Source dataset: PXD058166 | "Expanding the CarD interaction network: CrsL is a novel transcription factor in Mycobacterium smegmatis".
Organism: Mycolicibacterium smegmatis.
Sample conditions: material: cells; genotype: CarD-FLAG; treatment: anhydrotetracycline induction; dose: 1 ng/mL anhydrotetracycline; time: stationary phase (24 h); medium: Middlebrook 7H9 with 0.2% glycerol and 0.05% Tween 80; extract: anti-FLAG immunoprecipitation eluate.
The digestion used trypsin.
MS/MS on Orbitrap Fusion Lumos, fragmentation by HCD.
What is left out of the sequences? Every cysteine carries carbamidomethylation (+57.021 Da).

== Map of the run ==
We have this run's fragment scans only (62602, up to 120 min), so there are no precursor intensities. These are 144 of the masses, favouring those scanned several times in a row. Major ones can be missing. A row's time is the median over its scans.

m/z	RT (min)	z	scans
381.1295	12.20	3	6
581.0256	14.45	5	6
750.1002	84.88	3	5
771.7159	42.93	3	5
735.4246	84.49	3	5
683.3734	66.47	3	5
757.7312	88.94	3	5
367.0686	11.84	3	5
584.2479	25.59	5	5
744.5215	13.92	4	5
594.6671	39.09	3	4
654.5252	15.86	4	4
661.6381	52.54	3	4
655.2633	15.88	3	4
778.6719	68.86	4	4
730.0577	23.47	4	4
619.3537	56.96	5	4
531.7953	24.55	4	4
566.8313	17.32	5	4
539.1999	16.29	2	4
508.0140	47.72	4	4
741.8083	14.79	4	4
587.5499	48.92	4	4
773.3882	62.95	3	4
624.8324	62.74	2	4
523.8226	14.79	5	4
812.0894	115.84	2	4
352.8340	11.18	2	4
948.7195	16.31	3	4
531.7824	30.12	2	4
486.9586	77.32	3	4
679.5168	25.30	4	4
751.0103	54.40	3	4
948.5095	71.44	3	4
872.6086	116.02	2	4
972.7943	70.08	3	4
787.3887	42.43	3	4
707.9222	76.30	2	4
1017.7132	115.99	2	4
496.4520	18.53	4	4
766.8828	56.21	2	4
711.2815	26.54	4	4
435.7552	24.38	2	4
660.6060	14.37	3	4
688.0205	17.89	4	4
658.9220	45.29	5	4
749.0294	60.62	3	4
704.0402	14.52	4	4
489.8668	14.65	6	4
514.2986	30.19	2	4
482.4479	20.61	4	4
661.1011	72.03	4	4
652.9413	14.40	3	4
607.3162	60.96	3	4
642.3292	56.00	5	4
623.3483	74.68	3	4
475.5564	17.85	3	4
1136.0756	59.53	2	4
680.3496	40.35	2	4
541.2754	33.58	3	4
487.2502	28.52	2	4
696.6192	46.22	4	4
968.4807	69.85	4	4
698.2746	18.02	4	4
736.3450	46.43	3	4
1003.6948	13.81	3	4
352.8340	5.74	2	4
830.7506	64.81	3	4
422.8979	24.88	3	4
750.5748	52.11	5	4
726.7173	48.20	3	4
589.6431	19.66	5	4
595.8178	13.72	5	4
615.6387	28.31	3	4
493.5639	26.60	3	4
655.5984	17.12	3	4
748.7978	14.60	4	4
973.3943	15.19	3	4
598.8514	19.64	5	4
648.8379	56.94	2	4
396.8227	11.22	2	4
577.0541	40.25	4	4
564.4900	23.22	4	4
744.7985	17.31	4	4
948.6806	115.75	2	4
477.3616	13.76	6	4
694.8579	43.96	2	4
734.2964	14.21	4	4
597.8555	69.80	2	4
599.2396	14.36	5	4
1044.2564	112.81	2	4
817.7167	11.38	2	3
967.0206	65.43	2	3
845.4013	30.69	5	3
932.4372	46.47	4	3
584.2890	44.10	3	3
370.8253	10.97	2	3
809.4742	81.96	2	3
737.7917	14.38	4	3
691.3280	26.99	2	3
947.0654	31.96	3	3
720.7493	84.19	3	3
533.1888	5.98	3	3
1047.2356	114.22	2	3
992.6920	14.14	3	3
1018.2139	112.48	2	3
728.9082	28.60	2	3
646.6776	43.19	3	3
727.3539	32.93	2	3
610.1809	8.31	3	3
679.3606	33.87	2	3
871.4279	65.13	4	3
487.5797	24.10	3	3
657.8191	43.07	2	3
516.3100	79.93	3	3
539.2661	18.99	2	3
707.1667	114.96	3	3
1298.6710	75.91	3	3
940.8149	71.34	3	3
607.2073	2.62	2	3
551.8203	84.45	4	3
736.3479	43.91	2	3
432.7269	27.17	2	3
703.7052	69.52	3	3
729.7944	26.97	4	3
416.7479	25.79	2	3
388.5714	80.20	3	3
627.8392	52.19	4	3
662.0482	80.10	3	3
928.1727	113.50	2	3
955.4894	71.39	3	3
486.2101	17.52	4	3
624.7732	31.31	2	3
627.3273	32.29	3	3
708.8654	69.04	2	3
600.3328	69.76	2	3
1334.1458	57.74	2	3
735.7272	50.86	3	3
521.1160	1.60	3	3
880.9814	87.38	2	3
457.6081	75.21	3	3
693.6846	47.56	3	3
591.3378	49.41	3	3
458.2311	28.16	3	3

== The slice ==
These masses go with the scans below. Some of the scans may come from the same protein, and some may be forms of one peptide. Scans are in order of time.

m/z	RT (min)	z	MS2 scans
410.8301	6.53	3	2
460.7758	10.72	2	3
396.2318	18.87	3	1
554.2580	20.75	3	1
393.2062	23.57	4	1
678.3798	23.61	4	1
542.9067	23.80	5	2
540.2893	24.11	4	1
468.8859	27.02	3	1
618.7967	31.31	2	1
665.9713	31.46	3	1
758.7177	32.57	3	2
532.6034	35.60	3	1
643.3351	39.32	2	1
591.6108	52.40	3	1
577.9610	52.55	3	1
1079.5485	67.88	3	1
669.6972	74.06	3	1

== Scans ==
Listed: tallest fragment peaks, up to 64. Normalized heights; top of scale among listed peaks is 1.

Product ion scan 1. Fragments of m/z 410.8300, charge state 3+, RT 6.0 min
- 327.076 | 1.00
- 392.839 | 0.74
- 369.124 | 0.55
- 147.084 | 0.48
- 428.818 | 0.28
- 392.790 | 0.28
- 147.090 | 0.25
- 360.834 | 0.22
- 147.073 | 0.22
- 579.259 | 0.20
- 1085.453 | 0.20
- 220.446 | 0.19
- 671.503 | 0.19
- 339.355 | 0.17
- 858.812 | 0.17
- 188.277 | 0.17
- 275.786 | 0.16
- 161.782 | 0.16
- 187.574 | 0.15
Assignment: no reliable match

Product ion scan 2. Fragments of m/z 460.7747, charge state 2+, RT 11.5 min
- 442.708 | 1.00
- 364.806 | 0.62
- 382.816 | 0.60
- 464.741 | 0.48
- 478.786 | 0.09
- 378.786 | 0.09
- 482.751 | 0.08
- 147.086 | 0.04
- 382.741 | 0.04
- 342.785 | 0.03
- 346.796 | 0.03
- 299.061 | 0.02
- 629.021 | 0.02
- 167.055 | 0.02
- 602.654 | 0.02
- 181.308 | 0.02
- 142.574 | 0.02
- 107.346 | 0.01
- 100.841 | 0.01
Assignment: no confident match

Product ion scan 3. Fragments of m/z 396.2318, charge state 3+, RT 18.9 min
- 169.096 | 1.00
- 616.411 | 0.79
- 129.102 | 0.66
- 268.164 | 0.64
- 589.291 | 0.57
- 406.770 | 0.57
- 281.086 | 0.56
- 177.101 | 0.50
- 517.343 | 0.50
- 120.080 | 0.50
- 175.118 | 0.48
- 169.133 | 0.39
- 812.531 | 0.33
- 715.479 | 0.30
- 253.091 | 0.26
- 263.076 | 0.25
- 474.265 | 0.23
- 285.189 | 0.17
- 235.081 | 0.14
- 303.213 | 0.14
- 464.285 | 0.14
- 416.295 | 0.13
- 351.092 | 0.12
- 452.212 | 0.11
Assignment: TGTDPVVTLKR (high, 99%)
From: Small ribosomal subunit protein uS7 (rpsG, A0QS97)
Fragment ions: {"616.411": "y(5)", "406.770": "y(7)^2", "517.343": "y(4)", "175.118": "y(1)", "812.531": "y(7)", "715.479": "y(6)", "303.213": "y(2)", "464.285": "y(8)^2", "416.295": "y(3)"}

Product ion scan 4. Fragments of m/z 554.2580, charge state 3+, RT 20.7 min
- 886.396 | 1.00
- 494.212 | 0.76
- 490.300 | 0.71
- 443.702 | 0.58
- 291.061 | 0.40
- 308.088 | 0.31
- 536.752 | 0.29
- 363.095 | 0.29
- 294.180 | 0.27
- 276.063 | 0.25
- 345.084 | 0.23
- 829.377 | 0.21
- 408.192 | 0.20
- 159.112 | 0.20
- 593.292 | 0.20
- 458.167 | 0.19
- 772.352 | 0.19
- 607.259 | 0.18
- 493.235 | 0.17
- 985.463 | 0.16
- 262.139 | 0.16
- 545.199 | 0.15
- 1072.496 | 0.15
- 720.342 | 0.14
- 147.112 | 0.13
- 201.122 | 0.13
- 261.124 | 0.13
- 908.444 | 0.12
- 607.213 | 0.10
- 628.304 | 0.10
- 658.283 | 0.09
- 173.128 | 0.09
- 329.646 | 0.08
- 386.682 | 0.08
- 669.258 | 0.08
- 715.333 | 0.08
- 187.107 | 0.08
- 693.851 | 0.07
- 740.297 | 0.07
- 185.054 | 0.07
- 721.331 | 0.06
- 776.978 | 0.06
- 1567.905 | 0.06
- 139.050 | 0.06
Assignment: CDSIISVGGGSSHDAAK (high, 99%)
From: Methanol:N,N-dimethyl-4-nitrosoaniline oxidoreductase (MSMEI_6081, I7GAD7)
Fragment ions: {"886.396": "y(10)", "443.702": "y(10)^2", "536.752": "y(12)^2", "363.095": "b(3)", "276.063": "b(2)", "345.084": "b(3)-H2O", "829.377": "y(9)", "159.112": "internal SV-CO", "593.292": "y(13)^2", "458.167": "b(4)-H2O", "772.352": "y(8)", "493.235": "y(11)^2", "985.463": "y(11)", "1072.496": "y(12)", "147.112": "y(1)", "201.122": "y(2)-NH3", "628.304": "y(6)", "658.283": "b(6)-H2O", "386.682": "y(8)^2", "715.333": "y(7)", "187.107": "internal SV"}

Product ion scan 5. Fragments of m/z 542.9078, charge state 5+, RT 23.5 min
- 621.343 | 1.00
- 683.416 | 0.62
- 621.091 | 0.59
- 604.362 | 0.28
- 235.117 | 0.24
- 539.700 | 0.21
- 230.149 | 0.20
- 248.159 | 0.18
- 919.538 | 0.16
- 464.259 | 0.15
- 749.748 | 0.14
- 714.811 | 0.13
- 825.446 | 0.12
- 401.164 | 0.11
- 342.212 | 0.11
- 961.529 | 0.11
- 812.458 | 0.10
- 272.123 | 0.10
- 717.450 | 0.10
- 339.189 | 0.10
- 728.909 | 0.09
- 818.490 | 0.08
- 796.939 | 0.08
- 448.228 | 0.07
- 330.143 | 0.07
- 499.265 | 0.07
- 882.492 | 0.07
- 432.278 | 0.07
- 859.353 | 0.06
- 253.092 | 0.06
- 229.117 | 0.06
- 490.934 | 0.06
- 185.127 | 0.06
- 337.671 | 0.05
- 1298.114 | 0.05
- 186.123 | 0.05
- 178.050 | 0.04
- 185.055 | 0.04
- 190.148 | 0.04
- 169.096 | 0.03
Assignment: TKPHVNIGTIGHVDHGKTTLTAAITK (fairly high, 90%)
From: Elongation factor Tu (tuf, A0QS98)
Fragment ions: {"604.362": "y(6)", "230.149": "b(2)", "248.159": "y(2)", "919.538": "y(9)", "464.259": "b(4)", "749.748": "y(22)^3", "825.446": "y(16)^2", "717.450": "y(7)", "339.189": "b(6)^2", "818.490": "y(8)", "796.939": "y(15)^2", "448.228": "internal PHVN", "432.278": "y(4)"}

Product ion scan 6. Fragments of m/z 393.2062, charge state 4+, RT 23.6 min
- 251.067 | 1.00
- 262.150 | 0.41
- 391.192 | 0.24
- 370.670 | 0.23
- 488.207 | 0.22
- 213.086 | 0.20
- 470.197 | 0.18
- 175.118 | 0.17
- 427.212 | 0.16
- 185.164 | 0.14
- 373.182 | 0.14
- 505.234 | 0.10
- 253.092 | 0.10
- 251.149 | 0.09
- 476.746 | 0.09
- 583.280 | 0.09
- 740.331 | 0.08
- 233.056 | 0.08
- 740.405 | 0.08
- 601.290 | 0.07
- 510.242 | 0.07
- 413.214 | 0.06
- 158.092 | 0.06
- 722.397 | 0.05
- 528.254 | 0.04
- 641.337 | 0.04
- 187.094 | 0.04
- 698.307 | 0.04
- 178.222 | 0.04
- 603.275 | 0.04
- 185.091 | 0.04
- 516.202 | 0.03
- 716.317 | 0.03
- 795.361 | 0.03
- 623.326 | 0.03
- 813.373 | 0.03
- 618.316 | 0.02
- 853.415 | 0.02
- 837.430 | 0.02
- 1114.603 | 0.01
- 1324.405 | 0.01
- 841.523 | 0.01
Assignment: VLHDKFPDLNESR (high, 99%)
From: Elongation factor Tu (tuf, A0QS98)
Fragment ions: {"262.150": "y(2)", "391.192": "y(3)", "488.207": "y(4)-NH3", "213.086": "internal PD", "175.118": "y(1)", "185.164": "a(2)", "373.182": "y(3)-H2O", "505.234": "y(4)", "253.092": "internal HD", "251.149": "internal LH", "476.746": "b(8)^2", "740.405": "b(6)", "601.290": "y(5)-NH3", "158.092": "y(1)-NH3", "722.397": "b(6)-H2O", "528.254": "internal HDKF", "187.094": "y(3)-H2O^2", "185.091": "internal PD-CO", "716.317": "y(6)-NH3", "813.373": "y(7)-NH3", "618.316": "y(5)"}

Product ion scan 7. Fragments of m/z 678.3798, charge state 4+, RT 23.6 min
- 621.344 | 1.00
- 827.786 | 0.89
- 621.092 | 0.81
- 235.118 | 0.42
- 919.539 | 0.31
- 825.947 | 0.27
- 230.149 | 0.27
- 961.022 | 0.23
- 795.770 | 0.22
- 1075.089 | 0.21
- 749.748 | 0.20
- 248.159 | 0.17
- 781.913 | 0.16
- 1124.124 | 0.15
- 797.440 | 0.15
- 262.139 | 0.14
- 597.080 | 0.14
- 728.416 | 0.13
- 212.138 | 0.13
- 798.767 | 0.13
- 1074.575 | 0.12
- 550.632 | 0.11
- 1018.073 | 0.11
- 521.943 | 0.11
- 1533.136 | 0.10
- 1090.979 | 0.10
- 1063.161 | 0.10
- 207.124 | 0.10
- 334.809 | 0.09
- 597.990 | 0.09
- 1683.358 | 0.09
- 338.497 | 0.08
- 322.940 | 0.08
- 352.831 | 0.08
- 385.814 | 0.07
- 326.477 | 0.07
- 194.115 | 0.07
Same neutral mass as scan 5, in a different charge state and at about the same time. The peaks in common include scan 5's b(2), y(2), y(9) and y(22)^3.
Assignment: TKPHVNIGTIGHVDHGKTTLTAAITK (fairly high, 90%)
From: Elongation factor Tu (tuf, A0QS98)
Fragment ions: {"621.344": "y(24)^4 M+1", "827.786": "y(24)^3", "621.092": "y(24)^4", "919.539": "y(9)", "230.149": "b(2)", "961.022": "y(19)^2", "749.748": "y(22)^3", "248.159": "y(2)", "1124.124": "y(22)^2", "212.138": "b(2)-H2O", "1074.575": "y(21)^2", "550.632": "y(16)^3", "597.990": "b(17)^3"}

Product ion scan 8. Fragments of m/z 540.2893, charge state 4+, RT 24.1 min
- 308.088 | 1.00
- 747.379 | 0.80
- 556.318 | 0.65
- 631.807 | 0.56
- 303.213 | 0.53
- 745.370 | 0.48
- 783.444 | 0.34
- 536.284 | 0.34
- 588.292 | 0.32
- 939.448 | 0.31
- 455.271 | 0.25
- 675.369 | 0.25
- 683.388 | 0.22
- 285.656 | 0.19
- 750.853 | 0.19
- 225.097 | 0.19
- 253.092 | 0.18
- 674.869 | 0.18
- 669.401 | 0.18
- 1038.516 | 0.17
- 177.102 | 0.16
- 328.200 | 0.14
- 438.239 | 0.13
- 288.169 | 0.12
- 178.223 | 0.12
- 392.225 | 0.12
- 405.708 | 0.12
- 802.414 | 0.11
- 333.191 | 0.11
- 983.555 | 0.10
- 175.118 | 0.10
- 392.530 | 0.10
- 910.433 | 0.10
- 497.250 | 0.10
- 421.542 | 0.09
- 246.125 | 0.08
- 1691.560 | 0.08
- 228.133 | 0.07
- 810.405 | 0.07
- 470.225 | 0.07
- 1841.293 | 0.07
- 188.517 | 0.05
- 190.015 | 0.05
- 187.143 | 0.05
Assignment: QRGITINISHVEYQTDKR (high, 99%)
From: Elongation factor Tu (tuf, A0QS98)
Fragment ions: {"556.318": "b(5)", "631.807": "y(10)^2", "303.213": "y(2)", "745.370": "y(12)^2", "783.444": "b(7)", "588.292": "y(9)^2", "939.448": "y(7)", "455.271": "b(4)", "675.369": "b(12)^2 M+1", "225.097": "internal SH", "674.869": "b(12)^2", "669.401": "b(6)", "1038.516": "y(8)", "438.239": "b(4)-NH3", "392.225": "b(7)^2", "405.708": "y(6)^2", "983.555": "b(9)", "175.118": "y(1)", "392.530": "y(9)^3", "497.250": "y(12)^3", "421.542": "y(10)^3", "228.133": "internal IN", "810.405": "y(6)", "470.225": "y(7)^2"}

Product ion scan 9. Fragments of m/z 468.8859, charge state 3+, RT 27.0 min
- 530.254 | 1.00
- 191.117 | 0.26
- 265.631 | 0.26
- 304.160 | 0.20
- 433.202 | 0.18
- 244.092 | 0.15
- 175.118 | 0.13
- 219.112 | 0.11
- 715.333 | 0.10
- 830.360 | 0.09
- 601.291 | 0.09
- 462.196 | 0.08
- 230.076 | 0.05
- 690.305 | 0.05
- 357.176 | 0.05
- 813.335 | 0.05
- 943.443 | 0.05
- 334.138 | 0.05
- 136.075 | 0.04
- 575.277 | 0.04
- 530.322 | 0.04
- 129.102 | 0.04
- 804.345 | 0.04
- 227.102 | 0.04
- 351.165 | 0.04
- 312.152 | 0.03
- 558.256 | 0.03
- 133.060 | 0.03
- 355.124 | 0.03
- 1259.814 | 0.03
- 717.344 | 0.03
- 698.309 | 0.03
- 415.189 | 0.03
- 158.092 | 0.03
Assignment: AFDQIDNAPEER (high, 99%)
From: Elongation factor Tu (tuf, A0QS98)
Fragment ions: {"530.254": "y(4)", "191.117": "a(2)", "265.631": "y(4)^2", "304.160": "y(2)", "433.202": "y(3)", "244.092": "internal DQ", "175.118": "y(1)", "219.112": "b(2)", "715.333": "y(6)", "830.360": "y(7)", "601.291": "y(5)", "462.196": "b(4)", "230.076": "internal DN", "690.305": "b(6)", "357.176": "internal DQI", "813.335": "y(7)-NH3", "943.443": "y(8)", "334.138": "b(3)", "575.277": "b(5)", "804.345": "b(7)", "227.102": "internal PE", "558.256": "b(5)-NH3", "698.309": "y(6)-NH3", "415.189": "y(3)-H2O", "158.092": "y(1)-NH3"}

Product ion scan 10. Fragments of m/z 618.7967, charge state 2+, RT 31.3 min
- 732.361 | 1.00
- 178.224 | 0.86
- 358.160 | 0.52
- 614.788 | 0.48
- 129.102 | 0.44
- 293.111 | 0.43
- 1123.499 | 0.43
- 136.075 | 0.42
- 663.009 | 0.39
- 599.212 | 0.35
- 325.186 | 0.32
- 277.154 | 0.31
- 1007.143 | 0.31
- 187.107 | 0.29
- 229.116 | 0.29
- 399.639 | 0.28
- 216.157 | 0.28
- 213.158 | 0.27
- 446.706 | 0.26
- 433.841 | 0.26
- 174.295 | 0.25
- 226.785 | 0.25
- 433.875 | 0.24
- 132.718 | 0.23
Assignment: IDEFGGSLENR (fairly high, 90%)
From: NADH:flavin oxidoreductase/nadh oxidase (MSMEG_1645, A0QSY4)
Fragment ions: {"732.361": "y(7)", "358.160": "b(3)", "1123.499": "y(10)", "229.116": "b(2)"}

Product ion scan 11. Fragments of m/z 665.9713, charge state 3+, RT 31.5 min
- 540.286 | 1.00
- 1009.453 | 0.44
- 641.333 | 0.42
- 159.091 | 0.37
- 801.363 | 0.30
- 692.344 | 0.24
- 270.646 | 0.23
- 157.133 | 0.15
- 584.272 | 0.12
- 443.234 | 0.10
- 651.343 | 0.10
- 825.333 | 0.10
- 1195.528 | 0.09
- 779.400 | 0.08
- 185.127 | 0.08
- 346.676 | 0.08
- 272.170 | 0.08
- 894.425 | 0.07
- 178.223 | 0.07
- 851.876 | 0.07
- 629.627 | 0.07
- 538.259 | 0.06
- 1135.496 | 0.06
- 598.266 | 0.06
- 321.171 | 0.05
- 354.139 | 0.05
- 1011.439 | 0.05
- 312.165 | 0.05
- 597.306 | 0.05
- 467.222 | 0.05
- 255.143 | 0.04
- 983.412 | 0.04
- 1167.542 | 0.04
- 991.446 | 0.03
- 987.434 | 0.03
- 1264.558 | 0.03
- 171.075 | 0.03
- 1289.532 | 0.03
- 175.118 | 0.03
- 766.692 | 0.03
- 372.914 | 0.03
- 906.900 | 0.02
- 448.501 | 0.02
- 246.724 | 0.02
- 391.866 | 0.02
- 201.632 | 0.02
Assignment: AISEHIQDDWCTPGNPR (high, 99%)
From: Methanol:N,N-dimethyl-4-nitrosoaniline oxidoreductase (MSMEI_6081, I7GAD7)
Fragment ions: {"540.286": "y(5)", "1009.453": "b(9)", "641.333": "y(6)", "159.091": "W immonium", "801.363": "y(7)", "270.646": "y(5)^2", "157.133": "a(2)", "443.234": "y(4)", "651.343": "b(6)", "1195.528": "b(10)", "779.400": "b(7)", "185.127": "b(2)", "272.170": "y(2)", "894.425": "b(8)", "538.259": "b(5)", "598.266": "b(10)^2", "321.171": "y(6)^2", "354.139": "internal SEH", "312.165": "y(6)-H2O^2", "467.222": "internal ISEH", "255.143": "y(2)-NH3", "1167.542": "a(10)", "991.446": "b(9)-H2O", "987.434": "y(8)", "175.118": "y(1)"}

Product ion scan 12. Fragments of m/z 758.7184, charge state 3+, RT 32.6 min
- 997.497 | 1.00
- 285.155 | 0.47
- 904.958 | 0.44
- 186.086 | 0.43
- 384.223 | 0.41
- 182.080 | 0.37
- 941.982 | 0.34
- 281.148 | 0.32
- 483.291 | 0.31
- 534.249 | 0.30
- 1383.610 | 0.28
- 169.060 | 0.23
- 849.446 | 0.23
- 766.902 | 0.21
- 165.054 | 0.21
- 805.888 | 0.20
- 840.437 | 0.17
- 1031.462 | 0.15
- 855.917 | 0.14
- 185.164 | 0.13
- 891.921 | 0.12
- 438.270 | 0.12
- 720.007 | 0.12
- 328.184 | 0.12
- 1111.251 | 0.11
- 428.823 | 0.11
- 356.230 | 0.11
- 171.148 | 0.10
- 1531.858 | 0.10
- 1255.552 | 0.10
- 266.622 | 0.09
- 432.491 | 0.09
Assignment: GQVVVKPGTTTPHTEFEGQVY (fairly high, 90%)
From: Elongation factor Tu (tuf, A0QS98)
Fragment ions: {"997.497": "b(19)^2", "285.155": "b(3)", "904.958": "b(17)^2", "186.086": "b(2)", "384.223": "b(4)", "182.080": "y(1)", "281.148": "y(2)", "483.291": "b(5)", "169.060": "b(2)-NH3", "766.902": "b(15)^2", "840.437": "b(16)^2", "356.230": "a(4)"}

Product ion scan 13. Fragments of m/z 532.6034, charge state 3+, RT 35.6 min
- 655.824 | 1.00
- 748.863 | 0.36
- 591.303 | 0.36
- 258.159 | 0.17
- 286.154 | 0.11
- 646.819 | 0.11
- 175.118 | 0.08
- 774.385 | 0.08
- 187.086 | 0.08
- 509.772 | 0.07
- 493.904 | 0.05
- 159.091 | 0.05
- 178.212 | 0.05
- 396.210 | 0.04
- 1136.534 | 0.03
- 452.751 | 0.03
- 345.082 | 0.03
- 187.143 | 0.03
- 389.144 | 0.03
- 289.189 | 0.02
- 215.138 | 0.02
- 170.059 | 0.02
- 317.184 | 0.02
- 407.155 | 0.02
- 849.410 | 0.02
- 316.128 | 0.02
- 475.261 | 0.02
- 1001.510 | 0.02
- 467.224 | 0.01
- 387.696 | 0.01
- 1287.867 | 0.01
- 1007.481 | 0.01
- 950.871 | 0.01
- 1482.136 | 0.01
Assignment: VWEYNLPARYER (high, 99%)
From: Methanol:N,N-dimethyl-4-nitrosoaniline oxidoreductase (MSMEI_6081, I7GAD7)
Fragment ions: {"655.824": "y(10)^2", "748.863": "y(11)^2", "591.303": "y(9)^2", "258.159": "a(2)", "286.154": "b(2)", "646.819": "b(10)^2", "175.118": "y(1)", "774.385": "y(6)-NH3", "509.772": "y(8)^2", "159.091": "W immonium", "396.210": "y(6)^2", "452.751": "y(7)^2", "389.144": "internal EYN-H2O", "407.155": "internal EYN", "316.128": "internal WE", "1001.510": "y(8)-NH3", "467.224": "y(3)", "387.696": "y(6)-NH3^2"}

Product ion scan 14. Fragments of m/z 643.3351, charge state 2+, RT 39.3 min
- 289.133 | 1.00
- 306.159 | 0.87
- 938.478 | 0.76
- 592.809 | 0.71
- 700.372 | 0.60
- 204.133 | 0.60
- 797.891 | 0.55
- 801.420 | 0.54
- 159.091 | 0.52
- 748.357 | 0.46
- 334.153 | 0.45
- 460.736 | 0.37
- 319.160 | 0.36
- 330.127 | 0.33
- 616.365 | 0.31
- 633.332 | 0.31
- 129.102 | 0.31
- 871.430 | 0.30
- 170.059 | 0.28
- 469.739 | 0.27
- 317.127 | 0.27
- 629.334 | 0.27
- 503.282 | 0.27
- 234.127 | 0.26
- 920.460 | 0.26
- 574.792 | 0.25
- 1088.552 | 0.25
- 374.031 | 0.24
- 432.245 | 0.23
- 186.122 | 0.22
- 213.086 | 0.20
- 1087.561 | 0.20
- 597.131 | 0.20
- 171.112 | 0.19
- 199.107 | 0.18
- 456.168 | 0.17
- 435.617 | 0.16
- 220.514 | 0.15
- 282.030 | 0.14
Assignment: TPDDQILALDGK (high, 99%)
From: Succinate--CoA ligase [ADP-forming] subunit beta (sucC, A0R3M4)
Fragment ions: {"592.809": "y(11)^2", "204.133": "y(2)", "319.160": "y(3)", "616.365": "y(6)", "129.102": "y(1)-H2O", "503.282": "y(5)", "432.245": "y(4)", "186.122": "y(2)-H2O", "1087.561": "y(10)", "171.112": "a(2)", "199.107": "b(2)", "456.168": "internal PDDQ"}

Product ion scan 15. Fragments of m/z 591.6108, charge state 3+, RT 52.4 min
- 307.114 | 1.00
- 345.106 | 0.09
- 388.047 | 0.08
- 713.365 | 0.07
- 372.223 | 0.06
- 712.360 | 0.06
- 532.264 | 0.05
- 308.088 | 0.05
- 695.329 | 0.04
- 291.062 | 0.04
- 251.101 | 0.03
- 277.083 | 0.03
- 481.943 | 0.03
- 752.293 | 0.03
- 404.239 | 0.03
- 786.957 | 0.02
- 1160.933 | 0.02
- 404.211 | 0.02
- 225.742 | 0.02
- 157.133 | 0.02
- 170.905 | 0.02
Assignment: DYNVMEAAALYQQEK (fairly high, 90%)
From: Methanol:N,N-dimethyl-4-nitrosoaniline oxidoreductase (MSMEI_6081, I7GAD7)
Fragment ions: {"532.264": "y(4)", "695.329": "y(5)", "251.101": "a(2)", "752.293": "b(6)", "404.211": "y(3)"}

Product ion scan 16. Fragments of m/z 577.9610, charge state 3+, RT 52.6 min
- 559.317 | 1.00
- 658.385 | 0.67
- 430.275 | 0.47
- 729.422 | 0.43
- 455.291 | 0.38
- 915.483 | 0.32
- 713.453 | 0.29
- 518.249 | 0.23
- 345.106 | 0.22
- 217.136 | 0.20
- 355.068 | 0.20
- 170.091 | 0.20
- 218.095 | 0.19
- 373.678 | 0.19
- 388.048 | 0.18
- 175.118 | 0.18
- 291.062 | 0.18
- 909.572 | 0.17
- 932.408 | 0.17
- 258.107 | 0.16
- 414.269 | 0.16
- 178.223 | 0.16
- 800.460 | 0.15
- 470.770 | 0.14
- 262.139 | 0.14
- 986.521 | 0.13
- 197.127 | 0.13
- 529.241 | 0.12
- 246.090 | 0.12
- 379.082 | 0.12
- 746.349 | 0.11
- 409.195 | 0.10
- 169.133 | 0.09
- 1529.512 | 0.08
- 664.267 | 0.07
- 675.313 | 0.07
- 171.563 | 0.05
Assignment: NMTTVQAADAAVEAAIR (high, 99%)
From: Methanol:N,N-dimethyl-4-nitrosoaniline oxidoreductase (MSMEI_6081, I7GAD7)
Fragment ions: {"559.317": "y(5)", "658.385": "y(6)", "430.275": "y(4)", "729.422": "y(7)", "915.483": "y(9)", "218.095": "a(2)", "175.118": "y(1)", "932.408": "b(9)", "258.107": "internal AAD", "800.460": "y(8)", "986.521": "y(10)", "529.241": "b(5)-H2O", "246.090": "b(2)", "746.349": "b(7)", "675.313": "b(6)"}

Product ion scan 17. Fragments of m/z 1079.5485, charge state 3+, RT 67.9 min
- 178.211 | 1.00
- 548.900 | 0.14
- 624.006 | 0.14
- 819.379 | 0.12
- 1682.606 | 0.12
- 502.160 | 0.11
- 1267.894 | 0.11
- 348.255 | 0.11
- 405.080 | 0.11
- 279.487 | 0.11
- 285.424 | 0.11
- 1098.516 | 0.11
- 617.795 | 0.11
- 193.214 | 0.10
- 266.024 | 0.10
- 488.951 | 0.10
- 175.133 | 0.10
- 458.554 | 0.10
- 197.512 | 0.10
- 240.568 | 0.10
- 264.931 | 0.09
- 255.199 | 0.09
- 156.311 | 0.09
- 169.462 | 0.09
Assignment: no confident match

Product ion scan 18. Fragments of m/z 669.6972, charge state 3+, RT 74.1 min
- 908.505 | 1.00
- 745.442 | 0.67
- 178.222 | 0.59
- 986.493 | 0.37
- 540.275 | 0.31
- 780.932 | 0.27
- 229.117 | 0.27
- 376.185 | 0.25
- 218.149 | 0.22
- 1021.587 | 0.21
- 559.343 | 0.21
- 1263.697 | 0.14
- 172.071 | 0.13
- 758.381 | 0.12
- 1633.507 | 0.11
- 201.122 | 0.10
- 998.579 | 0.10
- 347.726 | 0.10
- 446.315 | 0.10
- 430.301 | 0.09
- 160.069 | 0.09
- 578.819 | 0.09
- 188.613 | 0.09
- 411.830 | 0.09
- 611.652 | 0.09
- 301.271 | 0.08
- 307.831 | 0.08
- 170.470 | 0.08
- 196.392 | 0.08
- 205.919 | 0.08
Assignment: LDFAPSLGNALYSVELVAK (high, 99%)
From: Methanol:N,N-dimethyl-4-nitrosoaniline oxidoreductase (MSMEI_6081, I7GAD7)
Fragment ions: {"908.505": "y(8)", "745.442": "y(7)", "986.493": "b(10)", "540.275": "internal PSLGNA", "780.932": "y(15)^2", "229.117": "b(2)", "376.185": "b(3)", "218.149": "y(2)", "1021.587": "y(9)", "559.343": "y(5)", "1263.697": "y(12)", "172.071": "internal GN", "201.122": "a(2)", "430.301": "y(4)"}

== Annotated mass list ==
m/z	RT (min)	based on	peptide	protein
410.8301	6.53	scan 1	unknown	-
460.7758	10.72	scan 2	unknown	-
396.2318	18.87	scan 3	TGTDPVVTLKR	rpsG
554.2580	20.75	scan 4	CDSIISVGGGSSHDAAK	Methanol:N,N-dimethyl-4-nitrosoaniline oxidoreductase (I7GAD7)
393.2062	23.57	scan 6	VLHDKFPDLNESR	tuf
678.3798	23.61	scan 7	TKPHVNIGTIGHVDHGKTTLTAAITK	tuf
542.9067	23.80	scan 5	TKPHVNIGTIGHVDHGKTTLTAAITK	tuf
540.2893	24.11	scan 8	QRGITINISHVEYQTDKR	tuf
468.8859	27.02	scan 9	AFDQIDNAPEER	tuf
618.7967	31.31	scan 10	IDEFGGSLENR	NADH:flavin oxidoreductase/nadh oxidase (A0QSY4)
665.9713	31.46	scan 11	AISEHIQDDWCTPGNPR	Methanol:N,N-dimethyl-4-nitrosoaniline oxidoreductase (I7GAD7)
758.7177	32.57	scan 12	GQVVVKPGTTTPHTEFEGQVY	tuf
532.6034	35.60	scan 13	VWEYNLPARYER	Methanol:N,N-dimethyl-4-nitrosoaniline oxidoreductase (I7GAD7)
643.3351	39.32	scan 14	TPDDQILALDGK	sucC
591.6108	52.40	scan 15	DYNVMEAAALYQQEK	Methanol:N,N-dimethyl-4-nitrosoaniline oxidoreductase (I7GAD7)
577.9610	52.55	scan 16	NMTTVQAADAAVEAAIR	Methanol:N,N-dimethyl-4-nitrosoaniline oxidoreductase (I7GAD7)
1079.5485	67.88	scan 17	unknown	-
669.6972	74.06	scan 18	LDFAPSLGNALYSVELVAK	Methanol:N,N-dimethyl-4-nitrosoaniline oxidoreductase (I7GAD7)

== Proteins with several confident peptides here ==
- Scans 4, 11, 13, 15, 16 and 18: 6 peptides of Methanol:N,N-dimethyl-4-nitrosoaniline oxidoreductase (MSMEI_6081, I7GAD7). These scans cover residues 83-114, 221-239, 302-313, 327-343 and 388-404 of its 423 residues.
- Scans 5, 6, 7, 8, 9 and 12: 5 peptides of Elongation factor Tu (tuf, A0QS98). These scans cover residues 9-77 and 292-312 of its 396 residues.